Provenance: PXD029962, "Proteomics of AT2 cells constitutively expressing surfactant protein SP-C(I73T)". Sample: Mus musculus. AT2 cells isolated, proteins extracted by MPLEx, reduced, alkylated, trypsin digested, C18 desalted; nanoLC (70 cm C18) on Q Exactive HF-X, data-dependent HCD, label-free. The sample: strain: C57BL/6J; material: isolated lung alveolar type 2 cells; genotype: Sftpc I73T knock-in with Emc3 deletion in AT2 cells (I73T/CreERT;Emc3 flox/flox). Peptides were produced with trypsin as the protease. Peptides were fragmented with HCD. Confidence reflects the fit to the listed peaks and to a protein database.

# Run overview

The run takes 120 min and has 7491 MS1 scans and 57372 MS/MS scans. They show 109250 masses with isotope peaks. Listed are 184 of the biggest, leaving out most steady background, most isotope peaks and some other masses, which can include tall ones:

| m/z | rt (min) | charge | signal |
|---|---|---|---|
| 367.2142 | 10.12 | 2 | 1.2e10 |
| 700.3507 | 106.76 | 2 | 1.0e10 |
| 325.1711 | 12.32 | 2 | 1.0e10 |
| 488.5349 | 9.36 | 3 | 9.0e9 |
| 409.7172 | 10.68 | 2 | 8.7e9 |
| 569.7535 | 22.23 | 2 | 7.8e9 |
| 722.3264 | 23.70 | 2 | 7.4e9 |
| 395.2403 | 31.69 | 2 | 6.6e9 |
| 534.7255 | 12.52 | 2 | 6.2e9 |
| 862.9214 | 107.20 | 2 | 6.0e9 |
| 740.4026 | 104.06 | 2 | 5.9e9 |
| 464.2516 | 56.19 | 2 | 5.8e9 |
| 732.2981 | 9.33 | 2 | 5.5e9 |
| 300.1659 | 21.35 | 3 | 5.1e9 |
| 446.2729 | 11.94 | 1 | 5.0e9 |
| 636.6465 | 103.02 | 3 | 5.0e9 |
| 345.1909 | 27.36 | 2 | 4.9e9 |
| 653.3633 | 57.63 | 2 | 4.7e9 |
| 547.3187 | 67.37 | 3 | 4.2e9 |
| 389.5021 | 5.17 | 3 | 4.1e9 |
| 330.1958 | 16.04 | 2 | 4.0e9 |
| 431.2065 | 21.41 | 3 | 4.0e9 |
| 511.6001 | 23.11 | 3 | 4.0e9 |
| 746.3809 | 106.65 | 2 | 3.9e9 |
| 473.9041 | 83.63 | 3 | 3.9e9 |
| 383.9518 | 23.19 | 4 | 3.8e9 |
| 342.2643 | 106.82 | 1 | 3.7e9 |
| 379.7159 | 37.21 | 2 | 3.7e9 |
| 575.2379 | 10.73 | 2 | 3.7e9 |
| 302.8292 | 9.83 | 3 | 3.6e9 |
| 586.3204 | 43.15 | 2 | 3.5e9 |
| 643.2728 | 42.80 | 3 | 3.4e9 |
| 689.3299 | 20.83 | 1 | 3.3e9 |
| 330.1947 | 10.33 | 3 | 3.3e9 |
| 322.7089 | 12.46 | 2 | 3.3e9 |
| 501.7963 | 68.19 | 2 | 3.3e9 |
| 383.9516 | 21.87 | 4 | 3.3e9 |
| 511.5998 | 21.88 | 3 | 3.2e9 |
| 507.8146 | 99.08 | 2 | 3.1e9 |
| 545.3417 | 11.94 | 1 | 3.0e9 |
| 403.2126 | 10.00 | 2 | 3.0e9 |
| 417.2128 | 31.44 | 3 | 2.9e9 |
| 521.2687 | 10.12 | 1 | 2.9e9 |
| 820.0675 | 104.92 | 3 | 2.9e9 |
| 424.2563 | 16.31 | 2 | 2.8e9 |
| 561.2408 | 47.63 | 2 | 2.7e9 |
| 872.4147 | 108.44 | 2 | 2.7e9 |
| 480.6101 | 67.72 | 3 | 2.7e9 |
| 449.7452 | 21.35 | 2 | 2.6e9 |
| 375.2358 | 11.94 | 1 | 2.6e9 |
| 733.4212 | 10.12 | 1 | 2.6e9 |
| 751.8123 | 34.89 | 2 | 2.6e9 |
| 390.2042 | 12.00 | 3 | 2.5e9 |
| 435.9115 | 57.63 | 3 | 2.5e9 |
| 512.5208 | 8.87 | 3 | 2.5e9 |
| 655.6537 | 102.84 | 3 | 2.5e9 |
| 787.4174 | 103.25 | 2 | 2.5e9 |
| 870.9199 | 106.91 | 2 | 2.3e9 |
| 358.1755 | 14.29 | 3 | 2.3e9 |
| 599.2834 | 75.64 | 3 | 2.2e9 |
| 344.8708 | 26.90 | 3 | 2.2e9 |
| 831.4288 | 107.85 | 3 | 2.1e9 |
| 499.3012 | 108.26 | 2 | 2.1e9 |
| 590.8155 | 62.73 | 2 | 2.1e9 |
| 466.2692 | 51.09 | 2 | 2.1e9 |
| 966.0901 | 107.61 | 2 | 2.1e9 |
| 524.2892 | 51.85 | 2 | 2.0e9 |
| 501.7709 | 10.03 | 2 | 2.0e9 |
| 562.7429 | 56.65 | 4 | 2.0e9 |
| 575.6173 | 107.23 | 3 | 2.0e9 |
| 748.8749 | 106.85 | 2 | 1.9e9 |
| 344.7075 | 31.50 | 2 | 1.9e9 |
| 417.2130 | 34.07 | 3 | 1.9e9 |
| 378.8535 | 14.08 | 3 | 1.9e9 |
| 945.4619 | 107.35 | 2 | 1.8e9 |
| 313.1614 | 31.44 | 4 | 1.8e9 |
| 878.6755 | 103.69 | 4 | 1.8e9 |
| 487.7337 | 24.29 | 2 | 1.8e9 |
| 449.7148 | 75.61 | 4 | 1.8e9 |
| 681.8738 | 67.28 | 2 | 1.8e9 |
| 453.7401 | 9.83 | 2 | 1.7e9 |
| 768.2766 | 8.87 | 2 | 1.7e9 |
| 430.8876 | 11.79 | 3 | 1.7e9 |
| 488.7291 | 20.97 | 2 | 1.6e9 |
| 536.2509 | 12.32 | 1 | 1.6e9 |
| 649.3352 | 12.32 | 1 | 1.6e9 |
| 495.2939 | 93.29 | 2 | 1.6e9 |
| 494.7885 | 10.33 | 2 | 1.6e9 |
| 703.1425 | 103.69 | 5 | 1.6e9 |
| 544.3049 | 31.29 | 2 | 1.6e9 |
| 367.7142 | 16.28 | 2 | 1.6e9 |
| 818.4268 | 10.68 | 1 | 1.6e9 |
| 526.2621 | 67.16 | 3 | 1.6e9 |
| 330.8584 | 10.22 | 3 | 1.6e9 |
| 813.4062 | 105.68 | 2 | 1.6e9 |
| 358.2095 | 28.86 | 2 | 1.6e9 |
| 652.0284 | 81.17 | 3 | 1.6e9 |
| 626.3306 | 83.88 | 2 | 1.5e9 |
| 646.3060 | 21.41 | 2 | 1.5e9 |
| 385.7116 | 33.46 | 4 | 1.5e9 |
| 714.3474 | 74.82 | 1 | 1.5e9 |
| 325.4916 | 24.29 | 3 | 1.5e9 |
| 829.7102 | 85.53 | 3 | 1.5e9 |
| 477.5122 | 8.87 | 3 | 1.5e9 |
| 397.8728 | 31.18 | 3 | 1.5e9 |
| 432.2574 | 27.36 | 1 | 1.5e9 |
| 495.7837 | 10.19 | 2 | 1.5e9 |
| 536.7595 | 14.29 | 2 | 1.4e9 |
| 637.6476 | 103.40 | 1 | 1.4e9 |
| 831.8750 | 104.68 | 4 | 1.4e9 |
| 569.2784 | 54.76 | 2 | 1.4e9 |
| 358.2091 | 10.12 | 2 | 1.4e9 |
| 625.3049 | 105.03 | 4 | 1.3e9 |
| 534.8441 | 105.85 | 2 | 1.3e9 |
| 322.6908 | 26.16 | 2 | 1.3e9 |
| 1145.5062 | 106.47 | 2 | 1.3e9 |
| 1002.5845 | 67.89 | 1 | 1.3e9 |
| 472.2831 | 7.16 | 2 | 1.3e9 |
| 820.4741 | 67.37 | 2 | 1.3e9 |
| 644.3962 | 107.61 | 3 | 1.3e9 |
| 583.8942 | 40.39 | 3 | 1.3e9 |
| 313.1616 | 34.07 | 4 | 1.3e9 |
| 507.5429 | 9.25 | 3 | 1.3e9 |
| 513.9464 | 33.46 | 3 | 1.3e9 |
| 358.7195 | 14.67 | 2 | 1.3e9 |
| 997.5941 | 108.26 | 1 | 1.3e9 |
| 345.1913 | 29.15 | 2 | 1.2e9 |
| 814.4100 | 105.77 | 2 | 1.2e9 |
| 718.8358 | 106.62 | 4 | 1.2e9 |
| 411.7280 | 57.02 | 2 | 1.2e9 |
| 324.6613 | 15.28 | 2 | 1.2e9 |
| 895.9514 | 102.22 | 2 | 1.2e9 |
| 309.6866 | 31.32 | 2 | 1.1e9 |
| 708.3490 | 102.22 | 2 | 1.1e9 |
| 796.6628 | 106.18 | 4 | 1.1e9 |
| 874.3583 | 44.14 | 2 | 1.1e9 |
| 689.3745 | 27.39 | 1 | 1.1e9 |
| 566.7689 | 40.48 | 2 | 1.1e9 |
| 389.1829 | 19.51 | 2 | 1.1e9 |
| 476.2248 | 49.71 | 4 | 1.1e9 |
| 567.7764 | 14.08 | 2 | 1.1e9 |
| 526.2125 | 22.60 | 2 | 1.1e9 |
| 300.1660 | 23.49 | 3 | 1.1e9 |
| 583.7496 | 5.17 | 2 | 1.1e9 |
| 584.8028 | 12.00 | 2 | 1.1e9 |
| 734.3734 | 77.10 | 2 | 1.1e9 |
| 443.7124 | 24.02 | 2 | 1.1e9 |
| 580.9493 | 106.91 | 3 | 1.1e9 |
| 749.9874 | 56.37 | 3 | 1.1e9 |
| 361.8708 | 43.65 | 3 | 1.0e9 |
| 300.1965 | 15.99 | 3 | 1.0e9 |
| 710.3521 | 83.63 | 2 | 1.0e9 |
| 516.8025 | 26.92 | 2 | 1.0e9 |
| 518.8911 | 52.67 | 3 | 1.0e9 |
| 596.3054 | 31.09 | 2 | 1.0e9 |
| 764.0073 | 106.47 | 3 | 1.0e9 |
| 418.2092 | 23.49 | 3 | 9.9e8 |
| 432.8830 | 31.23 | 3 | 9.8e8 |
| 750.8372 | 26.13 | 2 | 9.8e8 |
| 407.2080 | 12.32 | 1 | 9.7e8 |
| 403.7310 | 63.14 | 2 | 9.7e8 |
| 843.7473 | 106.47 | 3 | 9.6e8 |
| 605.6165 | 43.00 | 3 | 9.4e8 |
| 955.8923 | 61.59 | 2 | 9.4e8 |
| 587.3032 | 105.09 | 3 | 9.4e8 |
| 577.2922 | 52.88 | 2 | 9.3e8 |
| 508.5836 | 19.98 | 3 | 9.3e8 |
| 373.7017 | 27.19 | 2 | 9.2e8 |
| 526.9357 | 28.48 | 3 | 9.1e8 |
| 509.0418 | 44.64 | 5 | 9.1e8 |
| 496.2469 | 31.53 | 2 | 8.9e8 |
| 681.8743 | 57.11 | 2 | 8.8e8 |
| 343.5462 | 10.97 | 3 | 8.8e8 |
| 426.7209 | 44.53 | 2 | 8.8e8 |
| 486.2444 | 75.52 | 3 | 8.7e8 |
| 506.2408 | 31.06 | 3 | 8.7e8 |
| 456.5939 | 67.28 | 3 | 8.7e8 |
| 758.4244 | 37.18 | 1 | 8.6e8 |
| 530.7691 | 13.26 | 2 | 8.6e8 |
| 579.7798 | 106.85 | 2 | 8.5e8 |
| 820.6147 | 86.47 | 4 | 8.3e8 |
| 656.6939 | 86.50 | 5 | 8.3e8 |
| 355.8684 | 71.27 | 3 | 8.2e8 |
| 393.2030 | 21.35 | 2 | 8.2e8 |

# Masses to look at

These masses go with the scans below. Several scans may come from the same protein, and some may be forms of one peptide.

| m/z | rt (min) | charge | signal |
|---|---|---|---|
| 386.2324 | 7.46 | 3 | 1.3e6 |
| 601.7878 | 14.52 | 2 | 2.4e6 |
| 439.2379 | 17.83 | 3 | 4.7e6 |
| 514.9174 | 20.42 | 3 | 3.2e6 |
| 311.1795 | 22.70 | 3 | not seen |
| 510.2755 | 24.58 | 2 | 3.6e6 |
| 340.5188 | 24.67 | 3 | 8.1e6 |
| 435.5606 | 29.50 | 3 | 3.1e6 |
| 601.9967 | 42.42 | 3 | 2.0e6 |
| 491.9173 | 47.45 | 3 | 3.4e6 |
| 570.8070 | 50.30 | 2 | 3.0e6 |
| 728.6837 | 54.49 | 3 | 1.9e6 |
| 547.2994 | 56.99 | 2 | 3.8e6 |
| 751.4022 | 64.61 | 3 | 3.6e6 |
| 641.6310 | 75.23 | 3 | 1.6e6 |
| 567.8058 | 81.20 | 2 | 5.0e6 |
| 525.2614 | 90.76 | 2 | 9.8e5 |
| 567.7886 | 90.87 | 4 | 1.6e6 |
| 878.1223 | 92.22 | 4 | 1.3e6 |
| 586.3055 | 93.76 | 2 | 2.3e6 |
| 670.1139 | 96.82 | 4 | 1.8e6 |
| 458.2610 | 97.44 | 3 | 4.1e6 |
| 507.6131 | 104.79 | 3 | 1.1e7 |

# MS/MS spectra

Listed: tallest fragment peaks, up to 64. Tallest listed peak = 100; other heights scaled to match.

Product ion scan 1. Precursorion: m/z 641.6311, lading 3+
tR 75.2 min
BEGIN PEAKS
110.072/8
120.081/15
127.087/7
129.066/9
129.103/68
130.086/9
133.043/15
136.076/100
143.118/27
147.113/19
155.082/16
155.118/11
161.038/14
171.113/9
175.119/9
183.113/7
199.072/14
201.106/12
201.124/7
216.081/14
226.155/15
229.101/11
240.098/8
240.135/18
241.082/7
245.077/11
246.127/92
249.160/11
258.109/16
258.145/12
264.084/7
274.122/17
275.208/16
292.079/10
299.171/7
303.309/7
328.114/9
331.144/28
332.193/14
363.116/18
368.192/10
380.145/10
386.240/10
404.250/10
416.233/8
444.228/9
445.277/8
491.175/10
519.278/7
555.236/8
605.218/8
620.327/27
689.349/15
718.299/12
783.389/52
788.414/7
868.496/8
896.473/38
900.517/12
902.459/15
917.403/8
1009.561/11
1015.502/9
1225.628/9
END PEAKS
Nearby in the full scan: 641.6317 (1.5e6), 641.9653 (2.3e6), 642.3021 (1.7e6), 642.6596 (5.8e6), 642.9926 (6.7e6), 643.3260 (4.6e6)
Top hit: C(+57.02)MAQNYPGVNVDELGQK
How sure: 0.99
Source protein: Mucin-2 (Muc5b, E9Q5I3)
Peak labels:
- imm Y, 136.08
- y1-H2O, 129.10
- internal MAQ, 331.14
- y1, 147.11
- b3, 363.12
- y8, 902.46
- a1, 133.04
- y6, 689.35
- y3, 332.19
- y2-NH3, 258.15
- b2, 292.08
- internal PGVN, 368.19
- b4, 491.18
- y1-NH3, 130.09
- y4, 445.28
- b5, 605.22
- internal LGQ, 299.17
- a2, 264.08
- y7, 788.41

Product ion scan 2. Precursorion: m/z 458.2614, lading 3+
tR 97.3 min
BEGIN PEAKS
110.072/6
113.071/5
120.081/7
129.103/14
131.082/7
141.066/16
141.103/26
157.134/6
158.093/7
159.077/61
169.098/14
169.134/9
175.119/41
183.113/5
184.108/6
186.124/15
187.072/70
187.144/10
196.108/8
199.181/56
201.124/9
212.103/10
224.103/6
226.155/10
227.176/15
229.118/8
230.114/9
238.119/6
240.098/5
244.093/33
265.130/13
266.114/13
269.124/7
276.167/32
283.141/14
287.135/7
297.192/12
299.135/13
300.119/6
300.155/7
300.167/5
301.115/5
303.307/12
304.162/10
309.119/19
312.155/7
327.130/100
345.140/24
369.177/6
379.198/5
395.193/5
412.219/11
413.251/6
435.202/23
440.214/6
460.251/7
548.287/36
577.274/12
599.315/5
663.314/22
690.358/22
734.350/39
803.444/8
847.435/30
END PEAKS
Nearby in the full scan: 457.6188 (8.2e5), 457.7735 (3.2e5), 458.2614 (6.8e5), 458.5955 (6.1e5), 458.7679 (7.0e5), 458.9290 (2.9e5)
Top hit: LLNK(+57.02)LADLMER
How sure: 0.65
Other contenders: (+57.02)-LLNKLADLMER - 0.05
Positional isomers that this scan does not fully resolve.
Source protein: Aldehyde dehydrogenase 1A1 (Aldh1a1, P24549) (or a close relative), if the peptide is right
Peak labels for the leading candidate:
- a2, 199.18
- y1, 175.12
- y6, 734.35
- y4, 548.29
- y7, 847.44
- y3, 435.20
- y5, 663.31
- b2, 227.18
- y2, 304.16
- internal LAD, 300.16
- y1-NH3, 158.09
- y2-NH3, 287.14
- internal LNK(+57.02), 413.25

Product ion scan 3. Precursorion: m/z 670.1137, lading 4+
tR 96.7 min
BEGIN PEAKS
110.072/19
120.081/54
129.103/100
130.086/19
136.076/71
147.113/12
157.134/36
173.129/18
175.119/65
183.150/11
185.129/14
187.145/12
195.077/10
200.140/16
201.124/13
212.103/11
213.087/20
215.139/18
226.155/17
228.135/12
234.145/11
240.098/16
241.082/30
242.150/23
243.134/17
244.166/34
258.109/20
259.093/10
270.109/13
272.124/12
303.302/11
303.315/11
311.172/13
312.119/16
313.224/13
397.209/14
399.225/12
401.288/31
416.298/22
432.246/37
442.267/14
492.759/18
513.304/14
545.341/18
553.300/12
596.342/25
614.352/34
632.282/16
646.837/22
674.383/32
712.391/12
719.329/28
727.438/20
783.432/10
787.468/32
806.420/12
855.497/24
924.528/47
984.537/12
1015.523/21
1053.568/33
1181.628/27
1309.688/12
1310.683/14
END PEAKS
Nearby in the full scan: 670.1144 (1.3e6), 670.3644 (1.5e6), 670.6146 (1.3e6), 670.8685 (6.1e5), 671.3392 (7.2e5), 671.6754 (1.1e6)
Top hit: AKLEATLQEEAAIQQEHLEELKR
How sure: 0.99
Source protein: Mitochondrial proton/calcium exchanger protein (Letm1, Q9Z2I0)
Peak labels:
- y1, 175.12
- y7, 924.53
- b6, 614.35
- y8, 1053.57
- y5, 674.38
- y6, 787.47
- y9, 1181.63
- b6-H2O, 596.34
- b8, 855.50
- y3, 416.30
- y10-NH3²⁺, 646.84
- b7, 727.44
- imm H, 110.07
- y4, 545.34
- b2, 200.14
- y10+i, 1310.68
- b5, 513.30
- b4, 442.27
- b3, 313.22
- y10, 1309.69
- b9, 984.54
- internal EAA, 272.12

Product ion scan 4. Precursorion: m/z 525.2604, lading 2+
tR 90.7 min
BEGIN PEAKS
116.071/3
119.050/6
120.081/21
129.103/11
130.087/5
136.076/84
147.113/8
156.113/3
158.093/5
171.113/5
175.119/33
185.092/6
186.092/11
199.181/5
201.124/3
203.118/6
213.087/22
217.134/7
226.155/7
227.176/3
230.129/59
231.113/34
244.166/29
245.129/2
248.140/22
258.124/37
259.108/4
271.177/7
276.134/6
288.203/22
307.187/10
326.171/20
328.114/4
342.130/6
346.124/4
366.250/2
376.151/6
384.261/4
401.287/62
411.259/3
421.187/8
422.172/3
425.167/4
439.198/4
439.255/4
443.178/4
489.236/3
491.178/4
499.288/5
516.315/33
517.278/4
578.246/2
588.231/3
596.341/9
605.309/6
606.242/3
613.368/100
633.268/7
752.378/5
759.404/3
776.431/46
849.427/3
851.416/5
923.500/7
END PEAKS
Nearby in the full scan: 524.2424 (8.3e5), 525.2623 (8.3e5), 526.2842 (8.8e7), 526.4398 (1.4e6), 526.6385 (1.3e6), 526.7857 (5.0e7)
Top hit: unassigned

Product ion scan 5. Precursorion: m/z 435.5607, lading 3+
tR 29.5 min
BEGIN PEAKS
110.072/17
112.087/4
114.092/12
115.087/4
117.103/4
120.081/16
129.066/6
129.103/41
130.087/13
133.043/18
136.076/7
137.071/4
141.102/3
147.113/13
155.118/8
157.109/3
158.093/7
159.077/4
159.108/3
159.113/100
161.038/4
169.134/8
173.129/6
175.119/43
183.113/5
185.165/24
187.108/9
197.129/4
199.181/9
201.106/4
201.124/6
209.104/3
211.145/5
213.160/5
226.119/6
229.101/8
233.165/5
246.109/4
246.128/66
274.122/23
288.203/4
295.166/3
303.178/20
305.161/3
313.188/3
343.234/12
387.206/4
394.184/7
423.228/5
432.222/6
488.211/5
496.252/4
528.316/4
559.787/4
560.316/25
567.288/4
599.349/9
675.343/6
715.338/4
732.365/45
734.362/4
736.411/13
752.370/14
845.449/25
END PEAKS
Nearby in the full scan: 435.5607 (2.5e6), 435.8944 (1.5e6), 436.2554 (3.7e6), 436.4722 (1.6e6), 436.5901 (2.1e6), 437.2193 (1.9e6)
Top hit: SVC(+57.02)LIGDKEQR
How sure: 0.99
Source protein: SWI/SNF-related matrix-associated actin-dependent regulator of chromatin subfamily A member 5 (Smarca5, Q91ZW3)
Peak labels:
- a2, 159.11
- y6, 732.37
- y1, 175.12
- y4, 560.32
- y7, 845.45
- y2, 303.18
- imm C(cam), 133.04
- b2, 187.11
- y1-NH3, 158.09
- y3, 432.22
- y5, 675.34
- y7²⁺, 423.23
- y9²⁺, 559.79
- y6-NH3, 715.34
- internal C(+57.02)LI, 387.21
- imm R-NH3, 112.09
- y1-H2O, 157.11
Further peaks fit a co-eluting peptide: VLSGTIHAGQPVK, charge 3, m/z 436.26; its peaks: y1 147.11, b2 213.16, y3 343.23, y5 528.32, y6 599.35, y7 736.41

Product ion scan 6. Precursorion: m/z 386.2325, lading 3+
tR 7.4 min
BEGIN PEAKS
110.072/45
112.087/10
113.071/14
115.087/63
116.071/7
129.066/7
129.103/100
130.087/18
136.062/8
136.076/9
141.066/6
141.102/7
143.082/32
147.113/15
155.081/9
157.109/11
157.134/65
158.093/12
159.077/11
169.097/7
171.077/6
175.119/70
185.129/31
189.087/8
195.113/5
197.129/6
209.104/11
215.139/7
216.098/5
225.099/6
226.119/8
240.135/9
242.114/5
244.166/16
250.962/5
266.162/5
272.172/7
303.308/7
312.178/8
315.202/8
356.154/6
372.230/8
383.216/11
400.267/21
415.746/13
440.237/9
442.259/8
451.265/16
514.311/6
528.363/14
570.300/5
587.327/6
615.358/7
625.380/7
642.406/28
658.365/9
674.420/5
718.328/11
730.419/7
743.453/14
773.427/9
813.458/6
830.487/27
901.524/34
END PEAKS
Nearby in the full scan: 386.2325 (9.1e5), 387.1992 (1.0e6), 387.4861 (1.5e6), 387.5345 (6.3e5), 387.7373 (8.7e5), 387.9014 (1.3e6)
Top hit: AAIASTNKRPK
How sure: 0.99
Source protein: Protein MANBAL (Manbal, Q9D8X0)
Peak labels:
- y1-H2O, 129.10
- a2, 115.09
- y8, 901.52
- b2, 143.08
- y5, 642.41
- y7, 830.49
- y3, 400.27
- y1-NH3, 130.09
- y8²⁺, 451.27
- y2, 244.17
- y1, 147.11
- y6, 743.45
- y4, 528.36
- y7²⁺, 415.75
- imm R-NH3, 112.09
- y8-H2O²⁺, 442.26
- y6²⁺, 372.23
- y5-NH3, 625.38
- y7-NH3, 813.46

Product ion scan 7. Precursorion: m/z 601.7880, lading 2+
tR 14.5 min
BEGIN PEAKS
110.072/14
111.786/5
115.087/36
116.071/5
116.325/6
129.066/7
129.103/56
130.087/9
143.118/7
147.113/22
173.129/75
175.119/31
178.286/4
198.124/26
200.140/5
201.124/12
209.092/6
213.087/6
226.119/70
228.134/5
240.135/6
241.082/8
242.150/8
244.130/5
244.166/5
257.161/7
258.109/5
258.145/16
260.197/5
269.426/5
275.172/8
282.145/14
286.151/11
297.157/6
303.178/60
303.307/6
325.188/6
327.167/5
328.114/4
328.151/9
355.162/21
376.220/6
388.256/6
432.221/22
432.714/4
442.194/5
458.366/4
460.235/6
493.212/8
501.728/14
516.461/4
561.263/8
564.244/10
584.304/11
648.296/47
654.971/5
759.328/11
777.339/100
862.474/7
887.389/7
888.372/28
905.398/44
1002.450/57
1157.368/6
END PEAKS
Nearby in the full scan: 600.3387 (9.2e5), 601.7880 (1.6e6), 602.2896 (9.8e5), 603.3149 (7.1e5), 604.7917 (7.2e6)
Top hit: SLPQESEEQR
How sure: 0.99
Source protein: DDRGK domain-containing protein 1 (Ddrgk1, Q80WW9)
Peak labels:
- y6, 777.34
- a2, 173.13
- internal PQ, 226.12
- y2, 303.18
- y8, 1002.45
- y5, 648.30
- y7, 905.40
- y1, 175.12
- y7-NH3, 888.37
- internal PQ-CO, 198.12
- y3, 432.22
- internal PQE, 355.16
- y8²⁺, 501.73
- b2, 201.12
- y6-H2O, 759.33
- y2-NH3, 286.15
- y4, 561.26
- y8-NH3²⁺, 493.21
- y7-H2O, 887.39
- internal QE, 258.11
- internal PQES, 442.19

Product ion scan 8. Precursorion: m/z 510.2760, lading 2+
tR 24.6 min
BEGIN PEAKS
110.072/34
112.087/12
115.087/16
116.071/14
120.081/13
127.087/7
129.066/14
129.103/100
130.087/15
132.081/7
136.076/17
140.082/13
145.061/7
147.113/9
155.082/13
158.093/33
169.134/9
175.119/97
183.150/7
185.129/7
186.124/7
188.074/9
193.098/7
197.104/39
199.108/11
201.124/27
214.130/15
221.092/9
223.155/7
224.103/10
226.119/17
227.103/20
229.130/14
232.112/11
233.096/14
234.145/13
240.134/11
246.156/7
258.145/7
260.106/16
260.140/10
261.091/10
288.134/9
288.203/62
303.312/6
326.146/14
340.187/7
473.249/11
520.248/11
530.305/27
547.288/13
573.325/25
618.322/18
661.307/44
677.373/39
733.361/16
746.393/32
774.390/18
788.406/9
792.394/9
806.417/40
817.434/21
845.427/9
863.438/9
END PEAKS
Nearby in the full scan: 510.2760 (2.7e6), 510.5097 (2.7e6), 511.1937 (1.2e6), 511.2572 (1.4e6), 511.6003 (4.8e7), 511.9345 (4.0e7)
Top hit: GREFGNLAR
How sure: 0.99
Source protein: Cytochrome b-c1 complex subunit 8 (Uqcrq, Q9CQ69)
Peak labels:
- y1, 175.12
- b6, 661.31
- y7, 806.42
- b2-NH3, 197.10
- y6, 677.37
- y1-NH3, 158.09
- a7, 746.39
- y5, 530.31
- a8, 817.43
- b7, 774.39
- b2, 214.13
- b3-NH3, 326.15
- y2-NH3, 229.13
- imm F, 120.08
- imm R-NH3, 112.09
- y8-NH3²⁺, 473.25
- b8, 845.43
- y7-H2O, 788.41
- y2, 246.16

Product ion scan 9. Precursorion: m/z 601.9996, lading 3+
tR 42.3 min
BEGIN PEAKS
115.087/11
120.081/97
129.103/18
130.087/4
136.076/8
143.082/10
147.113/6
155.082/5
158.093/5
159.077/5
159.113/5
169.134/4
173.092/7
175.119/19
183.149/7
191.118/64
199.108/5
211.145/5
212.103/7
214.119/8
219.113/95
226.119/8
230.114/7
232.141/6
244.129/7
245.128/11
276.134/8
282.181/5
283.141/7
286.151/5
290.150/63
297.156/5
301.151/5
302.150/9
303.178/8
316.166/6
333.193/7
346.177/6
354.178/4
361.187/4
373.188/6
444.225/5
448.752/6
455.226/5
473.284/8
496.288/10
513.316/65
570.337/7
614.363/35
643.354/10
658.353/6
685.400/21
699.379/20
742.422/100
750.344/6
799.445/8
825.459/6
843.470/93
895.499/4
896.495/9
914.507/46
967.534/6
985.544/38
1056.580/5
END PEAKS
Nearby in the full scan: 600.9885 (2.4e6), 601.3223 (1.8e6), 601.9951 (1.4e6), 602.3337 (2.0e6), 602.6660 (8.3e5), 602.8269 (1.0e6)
Top hit: (+57.02)-SLGKGSAPPGPVPEGQIR
How sure: 0.20
Other contenders: SLGK(+57.02)GSAPPGPVPEGQIR - 0.20
Positional isomers that this scan does not fully resolve.
Source protein: Glutathione S-transferase omega-1 (Gsto1, O09131), if the peptide is right
Peak labels for the leading candidate:
- y6, 699.38
- y1, 175.12
- y4, 473.28
- b7, 658.35
- b3-H2O, 297.16
- y1-NH3, 158.09
- y8, 895.50

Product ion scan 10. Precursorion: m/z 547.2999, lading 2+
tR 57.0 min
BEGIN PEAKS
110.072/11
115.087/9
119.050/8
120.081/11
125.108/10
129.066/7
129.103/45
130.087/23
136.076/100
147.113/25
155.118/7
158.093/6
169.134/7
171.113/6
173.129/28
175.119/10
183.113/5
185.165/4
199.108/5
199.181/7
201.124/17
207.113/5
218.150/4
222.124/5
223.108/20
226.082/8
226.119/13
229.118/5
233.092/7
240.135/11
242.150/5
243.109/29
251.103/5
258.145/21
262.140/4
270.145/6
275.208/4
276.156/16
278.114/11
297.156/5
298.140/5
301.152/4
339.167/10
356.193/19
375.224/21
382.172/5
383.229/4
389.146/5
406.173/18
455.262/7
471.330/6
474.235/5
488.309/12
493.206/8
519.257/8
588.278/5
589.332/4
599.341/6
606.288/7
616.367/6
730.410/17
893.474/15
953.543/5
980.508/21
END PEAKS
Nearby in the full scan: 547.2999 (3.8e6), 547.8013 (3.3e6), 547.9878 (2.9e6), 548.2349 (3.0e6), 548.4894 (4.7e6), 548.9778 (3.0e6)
Top hit: LSYNQLVEK
How sure: 0.99
Source protein: Ubiquitin carboxyl-terminal hydrolase MINDY-1 (Mindy1, Q76LS9)
Peak labels:
- imm Y, 136.08
- y1-H2O, 129.10
- internal NQ, 243.11
- a2, 173.13
- y1, 147.11
- y1-NH3, 130.09
- y2-H2O, 258.15
- y3, 375.22
- y8, 980.51
- internal SY-CO, 223.11
- internal NQL, 356.19
- internal YNQ, 406.17
- b2, 201.12
- y6, 730.41
- y2, 276.16
- y7, 893.47
- y4, 488.31
- internal YN, 278.11
- internal YNQL, 519.26
- internal SYNQ, 493.21
- internal SY-H2O, 233.09
- b5, 606.29
- internal NQLV, 455.26
- y5-NH3, 599.34
- y5, 616.37
- internal SY, 251.10
- b5-H2O, 588.28
- internal VE, 229.12
- internal QL, 242.15
- b2-H2O, 183.11

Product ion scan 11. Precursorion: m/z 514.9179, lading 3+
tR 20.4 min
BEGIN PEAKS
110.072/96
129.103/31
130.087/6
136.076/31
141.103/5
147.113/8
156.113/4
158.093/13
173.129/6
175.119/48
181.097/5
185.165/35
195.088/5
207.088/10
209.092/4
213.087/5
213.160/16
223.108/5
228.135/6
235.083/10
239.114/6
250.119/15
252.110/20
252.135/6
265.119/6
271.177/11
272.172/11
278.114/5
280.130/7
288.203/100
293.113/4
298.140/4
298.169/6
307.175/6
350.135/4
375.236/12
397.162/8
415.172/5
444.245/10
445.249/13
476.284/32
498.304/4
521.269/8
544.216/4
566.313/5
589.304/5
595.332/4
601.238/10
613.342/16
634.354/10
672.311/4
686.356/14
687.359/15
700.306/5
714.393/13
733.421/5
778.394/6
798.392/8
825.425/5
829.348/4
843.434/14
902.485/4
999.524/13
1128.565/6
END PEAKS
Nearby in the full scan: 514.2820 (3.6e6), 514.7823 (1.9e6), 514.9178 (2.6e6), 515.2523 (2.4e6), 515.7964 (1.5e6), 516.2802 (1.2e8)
Top hit: HNYEGVETHTSLR
How sure: 0.99
Source protein: H-2 class II histocompatibility antigen, A-Q beta chain (H2-Ab1, P06342)
Peak labels:
- y2, 288.20
- imm H, 110.07
- y1, 175.12
- y4, 476.28
- imm Y, 136.08
- b2, 252.11
- y5, 613.34
- internal NY-CO, 250.12
- y7, 843.43
- y6, 714.39
- y9, 999.52
- y1-NH3, 158.09
- y3, 375.24
- y2-NH3, 271.18
- b5, 601.24
- b2-NH3, 235.08
- b3-H2O, 397.16
- internal TH, 239.11
- y5²⁺, 307.18
- y10, 1128.57
- internal YE-CO, 265.12
- y5-H2O²⁺, 298.17
- b6, 700.31
- y7-H2O, 825.43
- internal NY, 278.11
- b3, 415.17
- a6, 672.31
- internal YEG, 350.14
- b4, 544.22
- y5-H2O, 595.33
- internal YE, 293.11
- b7, 829.35

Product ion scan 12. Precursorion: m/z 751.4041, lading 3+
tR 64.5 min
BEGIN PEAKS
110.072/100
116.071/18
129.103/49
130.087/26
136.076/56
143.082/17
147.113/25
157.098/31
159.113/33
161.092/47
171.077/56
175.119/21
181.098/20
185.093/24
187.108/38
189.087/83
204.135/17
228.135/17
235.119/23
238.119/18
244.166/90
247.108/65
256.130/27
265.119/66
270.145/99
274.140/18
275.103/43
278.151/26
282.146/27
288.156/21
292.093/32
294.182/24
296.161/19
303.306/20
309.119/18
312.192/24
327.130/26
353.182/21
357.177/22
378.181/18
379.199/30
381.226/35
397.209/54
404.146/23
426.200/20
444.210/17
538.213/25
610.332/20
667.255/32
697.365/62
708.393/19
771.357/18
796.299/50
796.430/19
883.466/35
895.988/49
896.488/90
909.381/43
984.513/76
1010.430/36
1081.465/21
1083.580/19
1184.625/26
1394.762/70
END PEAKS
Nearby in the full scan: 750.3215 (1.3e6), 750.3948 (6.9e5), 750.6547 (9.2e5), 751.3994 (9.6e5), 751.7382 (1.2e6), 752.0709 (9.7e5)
Top hit: TSVSSPPTTPLTVTSVSTQHPK
How sure: 0.90
Source protein: Mucin-2 (Muc5b, E9Q5I3)
Peak labels:
- imm H, 110.07
- b3-H2O, 270.15
- y2, 244.17
- y17²⁺+i, 896.49
- b2, 189.09
- y9, 984.51
- y13, 1394.76
- y6, 697.37
- b2-H2O, 171.08
- internal PPTT, 397.21
- y1-H2O, 129.10
- y17²⁺, 895.99
- a2, 161.09
- internal SV, 187.11
- y8, 883.47
- y3, 381.23
- internal SV-CO, 159.11
- internal SP-CO, 157.10
- internal SPP, 282.15
- internal SVS-H2O, 256.13
- y1-NH3, 130.09
- internal PPT-H2O, 278.15
- y11, 1184.63
- y1, 147.11
- internal SP, 185.09
- internal TPL, 312.19
- internal TPL-H2O, 294.18
- internal HP, 235.12
- b4-H2O, 357.18
- b3, 288.16
- y5, 610.33
- y7, 796.43
- internal PPT, 296.16
- y10, 1083.58
- internal SVS, 274.14
- b5-H2O, 444.21

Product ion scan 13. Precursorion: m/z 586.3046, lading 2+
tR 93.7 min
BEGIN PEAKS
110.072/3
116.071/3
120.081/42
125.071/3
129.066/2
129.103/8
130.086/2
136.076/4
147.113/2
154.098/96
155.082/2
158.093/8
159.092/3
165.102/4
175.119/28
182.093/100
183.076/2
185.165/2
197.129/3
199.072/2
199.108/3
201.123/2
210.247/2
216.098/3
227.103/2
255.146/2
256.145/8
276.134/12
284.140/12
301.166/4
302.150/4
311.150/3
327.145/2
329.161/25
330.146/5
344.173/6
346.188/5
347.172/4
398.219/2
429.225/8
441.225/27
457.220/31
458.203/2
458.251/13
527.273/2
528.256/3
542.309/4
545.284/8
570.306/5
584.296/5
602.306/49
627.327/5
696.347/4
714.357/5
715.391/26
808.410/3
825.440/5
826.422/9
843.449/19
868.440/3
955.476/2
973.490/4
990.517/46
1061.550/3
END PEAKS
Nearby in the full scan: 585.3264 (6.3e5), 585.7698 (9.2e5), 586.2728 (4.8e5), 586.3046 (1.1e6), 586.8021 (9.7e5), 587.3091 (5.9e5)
Top hit: unknown

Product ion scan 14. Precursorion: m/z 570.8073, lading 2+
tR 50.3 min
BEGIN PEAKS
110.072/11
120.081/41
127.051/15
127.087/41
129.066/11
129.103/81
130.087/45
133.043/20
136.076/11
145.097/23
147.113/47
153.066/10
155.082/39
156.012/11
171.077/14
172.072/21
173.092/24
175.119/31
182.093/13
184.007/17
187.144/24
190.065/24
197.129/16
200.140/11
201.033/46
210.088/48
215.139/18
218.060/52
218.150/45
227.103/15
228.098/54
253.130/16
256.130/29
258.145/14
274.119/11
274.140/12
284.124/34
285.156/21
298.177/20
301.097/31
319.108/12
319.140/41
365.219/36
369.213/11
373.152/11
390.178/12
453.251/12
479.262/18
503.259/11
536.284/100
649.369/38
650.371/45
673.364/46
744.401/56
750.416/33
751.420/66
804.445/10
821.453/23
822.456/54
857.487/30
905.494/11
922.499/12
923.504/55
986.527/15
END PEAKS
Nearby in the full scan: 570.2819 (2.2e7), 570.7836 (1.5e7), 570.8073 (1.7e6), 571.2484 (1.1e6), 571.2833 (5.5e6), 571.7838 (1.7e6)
Top hit: GPELAGLQAER
How sure: 0.99
Source protein: Epidermal growth factor receptor kinase substrate 8-like protein 1 (Eps8l1, Q8R5F8)
Peak labels:
- y7, 744.40
- y6, 673.36
- a2, 127.09
- b2, 155.08
- b3, 284.12
- y1, 175.12
- y8, 857.49
- a3, 256.13
- y9, 986.53
- y4, 503.26
Further peaks fit a co-eluting peptide: GC(+57.02)TATLGNFAK, charge 2, m/z 570.28; its peaks: y1 147.11, b2 218.06, y2 218.15, b3 319.11, y3 365.22, y4 479.26, y5 536.28, y6 649.37, y7 750.42, y8 821.45, y9 922.50

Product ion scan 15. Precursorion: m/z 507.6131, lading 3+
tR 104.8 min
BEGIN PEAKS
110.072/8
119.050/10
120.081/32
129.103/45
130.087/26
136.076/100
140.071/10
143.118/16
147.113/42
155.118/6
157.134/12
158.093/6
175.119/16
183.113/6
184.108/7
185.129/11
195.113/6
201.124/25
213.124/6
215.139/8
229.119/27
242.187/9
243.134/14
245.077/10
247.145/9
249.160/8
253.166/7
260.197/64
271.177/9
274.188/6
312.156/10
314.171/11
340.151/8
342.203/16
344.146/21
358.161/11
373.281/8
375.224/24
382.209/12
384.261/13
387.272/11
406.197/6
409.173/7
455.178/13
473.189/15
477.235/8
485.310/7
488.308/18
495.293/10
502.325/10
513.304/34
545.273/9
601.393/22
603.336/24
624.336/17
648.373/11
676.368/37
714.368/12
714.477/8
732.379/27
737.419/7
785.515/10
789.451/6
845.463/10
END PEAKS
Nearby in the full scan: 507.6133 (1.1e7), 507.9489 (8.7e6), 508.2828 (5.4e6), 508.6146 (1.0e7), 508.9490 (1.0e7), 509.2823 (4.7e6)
Top hit: KAALEYLEDIDLK
How sure: 0.99
Source protein: Peroxiredoxin-like 2A (Prxl2a, Q9CYH2)
Peak labels:
- imm Y, 136.08
- y2, 260.20
- y1-H2O, 129.10
- y1, 147.11
- b6, 676.37
- b5, 513.30
- y6, 732.38
- internal DI, 229.12
- y1-NH3, 130.09
- internal DI-CO, 201.12
- y3, 375.22
- y5, 603.34
- internal DID, 344.15
- y4, 488.31
- internal IDL, 342.20
- internal EDID, 473.19
- internal LE, 243.13
- b4, 384.26
- internal AL-CO, 157.13
- y6-H2O, 714.37
- a6, 648.37
- internal AL, 185.13
- internal LED, 358.16
- internal ALE, 314.17
- y7, 845.46
- internal ED, 245.08
- b5-H2O, 495.29
- b3, 271.18
- y2-H2O, 242.19
- internal LE-CO, 215.14
- internal LED-H2O, 340.15
- internal ALEY, 477.24
- b3-H2O, 253.17
- a5, 485.31
- internal LEY, 406.20
- b2-NH3, 183.11
- b7, 789.45
Further peaks fit a co-eluting peptide: QTALVELLK, charge 2, m/z 507.81; its peaks: y3 373.28, y4 502.33, y5 601.39, y6 714.48, y7 785.52

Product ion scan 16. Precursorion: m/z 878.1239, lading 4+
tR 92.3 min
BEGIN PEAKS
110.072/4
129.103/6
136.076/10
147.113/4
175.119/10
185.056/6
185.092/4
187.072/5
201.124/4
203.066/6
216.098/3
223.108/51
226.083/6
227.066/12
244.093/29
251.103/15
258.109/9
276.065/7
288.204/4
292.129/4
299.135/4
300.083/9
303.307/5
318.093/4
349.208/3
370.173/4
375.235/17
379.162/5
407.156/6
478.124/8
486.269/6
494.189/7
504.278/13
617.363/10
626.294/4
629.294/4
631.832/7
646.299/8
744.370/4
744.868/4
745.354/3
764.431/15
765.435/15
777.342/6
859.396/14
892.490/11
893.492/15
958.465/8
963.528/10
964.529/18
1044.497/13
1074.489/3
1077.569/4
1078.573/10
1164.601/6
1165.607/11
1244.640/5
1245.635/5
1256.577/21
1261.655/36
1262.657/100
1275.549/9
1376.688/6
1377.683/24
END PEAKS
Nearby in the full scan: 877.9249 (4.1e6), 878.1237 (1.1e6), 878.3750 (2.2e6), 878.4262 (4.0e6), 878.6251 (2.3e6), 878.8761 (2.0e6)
Top hit: IEHTYTGGVDSDLGEAMSDC(+57.02)DPDGPLMC(+57.02)HTTK
How sure: 0.90
Source protein: 116 kDa U5 small nuclear ribonucleoprotein component (Eftud2, O08810)
Peak labels:
- y11, 1256.58
- b8, 859.40
- y9, 1044.50
- imm Y, 136.08
- b12, 1275.55
- b9, 958.47
- y5, 646.30
- y4, 486.27
- y6, 777.34
- y1-H2O, 129.10
- imm H, 110.07
- b5-H2O, 626.29
- y1, 147.11
- y3, 349.21
- b6, 745.35
Further peaks fit a co-eluting peptide: SYQDPSNAQFLESIR, charge 2, m/z 877.93; its peaks: y1 175.12, b2 251.10, y2 288.20, y3 375.24, b3 379.16, b4 494.19, y4 504.28, y5 617.36, y6 764.43, y7 892.49, y8 963.53, y9 1077.57, y10 1164.60, y11 1261.66, y12 1376.69

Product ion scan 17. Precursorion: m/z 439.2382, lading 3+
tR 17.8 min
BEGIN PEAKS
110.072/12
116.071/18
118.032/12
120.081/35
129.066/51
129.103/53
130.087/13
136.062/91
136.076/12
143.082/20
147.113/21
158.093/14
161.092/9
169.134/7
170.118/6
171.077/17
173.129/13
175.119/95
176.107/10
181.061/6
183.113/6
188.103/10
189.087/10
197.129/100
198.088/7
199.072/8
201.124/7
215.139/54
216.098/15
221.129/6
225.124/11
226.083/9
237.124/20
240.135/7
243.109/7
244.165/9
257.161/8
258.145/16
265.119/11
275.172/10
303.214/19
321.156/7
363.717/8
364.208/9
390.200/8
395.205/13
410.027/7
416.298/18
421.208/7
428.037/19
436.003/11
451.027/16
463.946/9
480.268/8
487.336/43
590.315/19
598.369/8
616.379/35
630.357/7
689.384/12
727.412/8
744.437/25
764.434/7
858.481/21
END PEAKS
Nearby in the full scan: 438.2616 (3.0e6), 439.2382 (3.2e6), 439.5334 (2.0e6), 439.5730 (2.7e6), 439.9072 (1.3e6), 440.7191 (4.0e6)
Top hit: EINTNQEALKR
How sure: 0.99
Source protein: V-type proton ATPase 116 kDa subunit a 1 (Atp6v0a1, Q9Z1G4)
Peak labels:
- y1, 175.12
- a2, 215.14
- y4, 487.34
- y5, 616.38
- y6, 744.44
- y7, 858.48
- y2, 303.21
- y3, 416.30
- y1-NH3, 158.09
- b2-H2O, 225.12
- y6-NH3²⁺, 364.21
- y6-H2O²⁺, 363.72
- y6-NH3, 727.41
- y8²⁺, 480.27
- y5-H2O, 598.37

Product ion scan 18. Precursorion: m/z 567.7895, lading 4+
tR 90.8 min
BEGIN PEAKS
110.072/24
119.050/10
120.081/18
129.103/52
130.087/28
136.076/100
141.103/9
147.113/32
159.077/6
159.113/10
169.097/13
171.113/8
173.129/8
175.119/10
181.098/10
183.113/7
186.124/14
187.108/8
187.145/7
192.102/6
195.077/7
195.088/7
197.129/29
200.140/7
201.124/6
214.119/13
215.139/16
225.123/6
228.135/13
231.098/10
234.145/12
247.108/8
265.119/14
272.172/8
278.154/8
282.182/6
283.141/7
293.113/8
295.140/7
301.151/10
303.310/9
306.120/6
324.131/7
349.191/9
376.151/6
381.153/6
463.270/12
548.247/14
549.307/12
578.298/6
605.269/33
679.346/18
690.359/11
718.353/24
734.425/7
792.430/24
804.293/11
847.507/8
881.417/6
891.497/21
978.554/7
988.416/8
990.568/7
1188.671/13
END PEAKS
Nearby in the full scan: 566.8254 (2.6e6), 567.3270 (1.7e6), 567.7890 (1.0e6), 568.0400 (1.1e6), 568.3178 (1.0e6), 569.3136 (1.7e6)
Top hit: ELGEHGLYEYTELK(+57.02)TVAMK
How sure: 0.40
Source protein: Aldehyde dehydrogenase 1A1 (Aldh1a1, P24549), if the peptide is right
Peak labels:
- imm Y, 136.08
- y1-H2O, 129.10
- b6-H2O, 605.27
- y1, 147.11
- y1-NH3, 130.09
- imm H, 110.07
- b7-H2O, 718.35
- a2, 215.14
- b5-H2O, 548.25
- y5, 549.31
- y3, 349.19
- y7, 847.51
- y2, 278.15
- y6, 734.43
- internal GEH, 324.13
- b2-H2O, 225.12
- internal GEHG, 381.15
- b8-H2O, 881.42
- internal GEH-H2O, 306.12

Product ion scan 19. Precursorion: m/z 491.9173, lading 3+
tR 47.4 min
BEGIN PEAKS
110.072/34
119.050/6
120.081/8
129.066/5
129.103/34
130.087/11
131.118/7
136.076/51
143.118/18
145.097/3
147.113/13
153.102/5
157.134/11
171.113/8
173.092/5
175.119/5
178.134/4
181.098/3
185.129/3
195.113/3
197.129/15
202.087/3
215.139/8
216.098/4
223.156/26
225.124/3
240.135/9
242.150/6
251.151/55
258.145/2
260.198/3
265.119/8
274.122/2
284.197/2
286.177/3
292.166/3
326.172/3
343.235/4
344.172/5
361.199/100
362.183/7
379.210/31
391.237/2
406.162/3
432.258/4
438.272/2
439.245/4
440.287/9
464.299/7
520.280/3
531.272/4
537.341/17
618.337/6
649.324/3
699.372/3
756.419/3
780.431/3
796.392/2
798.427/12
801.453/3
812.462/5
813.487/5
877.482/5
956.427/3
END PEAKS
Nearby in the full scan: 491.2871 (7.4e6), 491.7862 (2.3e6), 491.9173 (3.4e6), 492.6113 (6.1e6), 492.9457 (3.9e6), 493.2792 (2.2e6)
Top hit: YEKEKFEEMIK
How sure: 0.99
Source protein: T-complex protein 1 subunit epsilon (Cct5, P80316)
Peak labels:
- imm Y, 136.08
- y1-H2O, 129.10
- y1, 147.11
- y1-NH3, 130.09
- a2, 265.12
- imm F, 120.08
- y2, 260.20
- y4, 520.28
- y5, 649.32
- y3, 391.24
- y6, 796.39
Further peaks fit a co-eluting peptide: AVLC(+57.02)PPPVK, charge 2, m/z 490.79; its peaks: b2 171.11, b3 284.20, y3 343.24, y4 440.29, y5 537.34

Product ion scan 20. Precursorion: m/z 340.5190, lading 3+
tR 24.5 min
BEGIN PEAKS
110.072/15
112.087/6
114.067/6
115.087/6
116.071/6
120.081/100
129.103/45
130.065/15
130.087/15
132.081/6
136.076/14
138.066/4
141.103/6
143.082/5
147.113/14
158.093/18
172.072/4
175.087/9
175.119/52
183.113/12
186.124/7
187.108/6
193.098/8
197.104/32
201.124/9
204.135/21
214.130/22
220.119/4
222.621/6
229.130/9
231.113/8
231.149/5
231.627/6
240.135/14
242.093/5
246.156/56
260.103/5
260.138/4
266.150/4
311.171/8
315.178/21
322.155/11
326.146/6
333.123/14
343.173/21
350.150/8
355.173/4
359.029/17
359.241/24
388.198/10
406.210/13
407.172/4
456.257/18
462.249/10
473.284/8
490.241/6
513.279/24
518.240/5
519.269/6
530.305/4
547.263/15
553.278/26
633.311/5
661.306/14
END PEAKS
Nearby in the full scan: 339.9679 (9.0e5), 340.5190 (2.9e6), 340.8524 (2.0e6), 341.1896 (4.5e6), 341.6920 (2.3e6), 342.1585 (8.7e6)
Same neutral mass as scan 8, in a different charge state and at about the same time. Recurring here: that scan's b2, b6, y1, y2 and y5.
Top hit: GREFGNLAR
How sure: 0.99
Source protein: Cytochrome b-c1 complex subunit 8 (Uqcrq, Q9CQ69)
Peak labels:
- imm F, 120.08
- y2, 246.16
- y1, 175.12
- b2-NH3, 197.10
- y5-NH3, 513.28
- y3, 359.24
- b2, 214.13
- b3, 343.17
- a3, 315.18
- y1-NH3, 158.09
- y4-NH3, 456.26
- b5, 547.26
- b6, 661.31
- b6-H2O²⁺, 322.16
- a4, 462.25
- y2-NH3, 229.13
- y4, 473.28
- b4, 490.24
- a5, 519.27
- b3-NH3, 326.15
- imm R-NH3, 112.09
- a6, 633.31
- internal GN, 172.07
- y5, 530.31

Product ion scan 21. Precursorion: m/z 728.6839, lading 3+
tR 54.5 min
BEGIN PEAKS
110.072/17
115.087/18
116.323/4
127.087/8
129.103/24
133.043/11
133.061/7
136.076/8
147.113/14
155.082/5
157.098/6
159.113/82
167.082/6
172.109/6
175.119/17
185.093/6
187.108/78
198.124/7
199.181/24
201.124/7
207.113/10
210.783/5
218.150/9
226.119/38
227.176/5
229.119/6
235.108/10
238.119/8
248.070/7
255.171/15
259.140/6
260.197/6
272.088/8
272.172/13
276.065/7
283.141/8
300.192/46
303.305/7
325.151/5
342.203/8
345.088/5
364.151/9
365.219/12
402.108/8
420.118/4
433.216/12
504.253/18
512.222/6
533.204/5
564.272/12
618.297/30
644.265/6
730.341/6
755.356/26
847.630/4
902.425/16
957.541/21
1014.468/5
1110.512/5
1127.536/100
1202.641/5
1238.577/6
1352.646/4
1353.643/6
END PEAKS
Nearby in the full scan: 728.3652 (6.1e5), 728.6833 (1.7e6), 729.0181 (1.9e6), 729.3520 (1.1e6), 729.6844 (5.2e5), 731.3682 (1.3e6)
Top hit: SVIIDC(+57.02)SGPQPQFHNAGSNR
How sure: 0.99
Source protein: Protein Njmu-R1 (Q9CYI0)
Peak labels:
- y10, 1127.54
- a2, 159.11
- b2, 187.11
- b3, 300.19
- internal PQ, 226.12
- y6, 618.30
- y7, 755.36
- internal II-CO, 199.18
- y5, 504.25
- y1, 175.12
- imm H, 110.07
- y8, 902.43
- y4, 433.22
- y10²⁺, 564.27
- imm C(cam), 133.04
- internal GP-CO, 127.09
- internal GPQ, 283.14
- internal IID, 342.20
- internal DC(+57.02), 276.07
- internal ID-CO, 201.12
- internal PQ-CO, 198.12
- internal C(+57.02)S, 248.07
- y12+i, 1353.64
- internal ID, 229.12
- y11-NH3, 1238.58
- internal GP, 155.08
- y10-NH3, 1110.51
- internal II, 227.18
- internal DC(+57.02)SG, 420.12
- y12, 1352.65

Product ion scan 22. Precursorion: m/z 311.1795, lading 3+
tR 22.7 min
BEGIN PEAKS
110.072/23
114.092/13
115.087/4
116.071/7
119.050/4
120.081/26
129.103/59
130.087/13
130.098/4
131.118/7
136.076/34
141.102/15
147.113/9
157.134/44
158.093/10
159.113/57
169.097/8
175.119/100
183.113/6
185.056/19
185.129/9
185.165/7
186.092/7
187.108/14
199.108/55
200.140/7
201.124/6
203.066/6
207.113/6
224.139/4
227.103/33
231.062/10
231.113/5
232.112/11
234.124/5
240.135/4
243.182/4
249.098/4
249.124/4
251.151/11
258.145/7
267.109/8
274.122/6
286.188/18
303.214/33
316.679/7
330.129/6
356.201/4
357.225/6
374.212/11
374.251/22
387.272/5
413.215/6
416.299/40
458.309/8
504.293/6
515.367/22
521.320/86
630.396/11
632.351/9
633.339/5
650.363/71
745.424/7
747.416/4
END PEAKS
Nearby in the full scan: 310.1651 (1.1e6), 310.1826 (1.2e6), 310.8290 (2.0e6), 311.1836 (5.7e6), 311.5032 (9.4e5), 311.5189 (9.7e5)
Top hit: SVDDVIKR
How sure: 0.99
Source protein: Aldehyde dehydrogenase 1A1 (Aldh1a1, P24549)
Peak labels:
- y1, 175.12
- a2, 159.11
- y3, 416.30
- y2, 303.21
- y4, 515.37
- y2-NH3, 286.19
- b2, 187.11
- y5, 630.40
- y1-NH3, 158.09
- b2-H2O, 169.10
- y6, 745.42
- y3-NH3²⁺, 200.14
- internal VDD, 330.13

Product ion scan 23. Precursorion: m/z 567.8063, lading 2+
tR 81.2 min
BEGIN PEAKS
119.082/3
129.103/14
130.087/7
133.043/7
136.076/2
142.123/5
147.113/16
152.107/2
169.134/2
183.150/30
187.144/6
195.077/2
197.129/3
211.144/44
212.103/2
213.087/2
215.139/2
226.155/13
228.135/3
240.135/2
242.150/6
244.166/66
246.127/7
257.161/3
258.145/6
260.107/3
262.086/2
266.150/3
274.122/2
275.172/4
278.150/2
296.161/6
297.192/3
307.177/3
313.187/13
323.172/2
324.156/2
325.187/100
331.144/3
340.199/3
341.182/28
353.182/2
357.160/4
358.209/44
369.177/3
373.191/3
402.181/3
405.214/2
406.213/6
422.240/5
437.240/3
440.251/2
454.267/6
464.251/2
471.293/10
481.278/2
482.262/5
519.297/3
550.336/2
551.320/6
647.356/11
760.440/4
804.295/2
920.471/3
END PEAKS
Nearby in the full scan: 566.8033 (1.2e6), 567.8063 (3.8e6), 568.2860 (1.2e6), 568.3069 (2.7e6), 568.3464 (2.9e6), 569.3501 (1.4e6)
Top hit: LTC(+57.02)LGALMQK
How sure: 0.90
Source protein: Mucin-2 (Muc5b, E9Q5I3)
Peak labels:
- y1, 147.11
- y1-H2O, 129.10
- y6, 647.36
- y1-NH3, 130.09
- imm C(cam), 133.04
- y3, 406.21
- y2-NH3, 258.15
- a2, 187.14
- y7, 760.44
- b3-H2O, 357.16
- y2, 275.17
- y2-H2O, 257.16
- y8, 920.47
- y4, 519.30
- b2-H2O, 197.13
- b2, 215.14

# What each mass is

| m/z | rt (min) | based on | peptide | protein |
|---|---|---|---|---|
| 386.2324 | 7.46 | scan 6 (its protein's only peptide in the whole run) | AAIASTNKRPK | Manbal (rests on one peptide) |
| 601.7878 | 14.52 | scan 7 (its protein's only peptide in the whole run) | SLPQESEEQR | Ddrgk1 (rests on one peptide) |
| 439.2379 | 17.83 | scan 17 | EINTNQEALKR | Atp6v0a1 |
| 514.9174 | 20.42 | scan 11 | HNYEGVETHTSLR | H2-Ab1 |
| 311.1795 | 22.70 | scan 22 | SVDDVIKR | Aldh1a1 |
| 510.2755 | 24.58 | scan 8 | GREFGNLAR | Uqcrq |
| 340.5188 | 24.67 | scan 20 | GREFGNLAR | Uqcrq |
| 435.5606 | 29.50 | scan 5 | SVC(+57.02)LIGDKEQR | Smarca5 |
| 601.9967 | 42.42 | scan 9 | (+57.02)-SLGKGSAPPGPVPEGQIR (only a guess) | Gsto1, if the peptide is right |
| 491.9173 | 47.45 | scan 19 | YEKEKFEEMIK | Cct5 |
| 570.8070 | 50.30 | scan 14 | GPELAGLQAER | Eps8l1 |
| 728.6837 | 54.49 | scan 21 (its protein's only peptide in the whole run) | SVIIDC(+57.02)SGPQPQFHNAGSNR | Protein Njmu-R1 (Q9CYI0) (rests on one peptide) |
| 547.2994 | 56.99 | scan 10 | LSYNQLVEK | Mindy1 |
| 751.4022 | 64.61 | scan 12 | TSVSSPPTTPLTVTSVSTQHPK | Muc5b |
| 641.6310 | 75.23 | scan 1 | C(+57.02)MAQNYPGVNVDELGQK | Muc5b |
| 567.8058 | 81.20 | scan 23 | LTC(+57.02)LGALMQK | Muc5b |
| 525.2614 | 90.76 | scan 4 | unlabelled | - |
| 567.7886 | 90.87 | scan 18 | ELGEHGLYEYTELK(+57.02)TVAMK (only a guess) | Aldh1a1, if the peptide is right |
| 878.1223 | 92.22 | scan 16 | IEHTYTGGVDSDLGEAMSDC(+57.02)DPDGPLMC(+57.02)HTTK | Eftud2 |
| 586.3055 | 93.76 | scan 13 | unlabelled | - |
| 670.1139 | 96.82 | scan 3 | AKLEATLQEEAAIQQEHLEELKR | Letm1 |
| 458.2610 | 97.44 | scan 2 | LLNK(+57.02)LADLMER (uncertain) | Aldh1a1 (or a close relative), if the peptide is right |
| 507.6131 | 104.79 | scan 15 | KAALEYLEDIDLK | Prxl2a |

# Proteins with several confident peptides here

- Scans 1, 12 and 23: 3 peptides of Mucin-2 (Muc5b, E9Q5I3). These scans cover residues 785-794, 1728-1749 and 3107-3123 of its 4800 residues.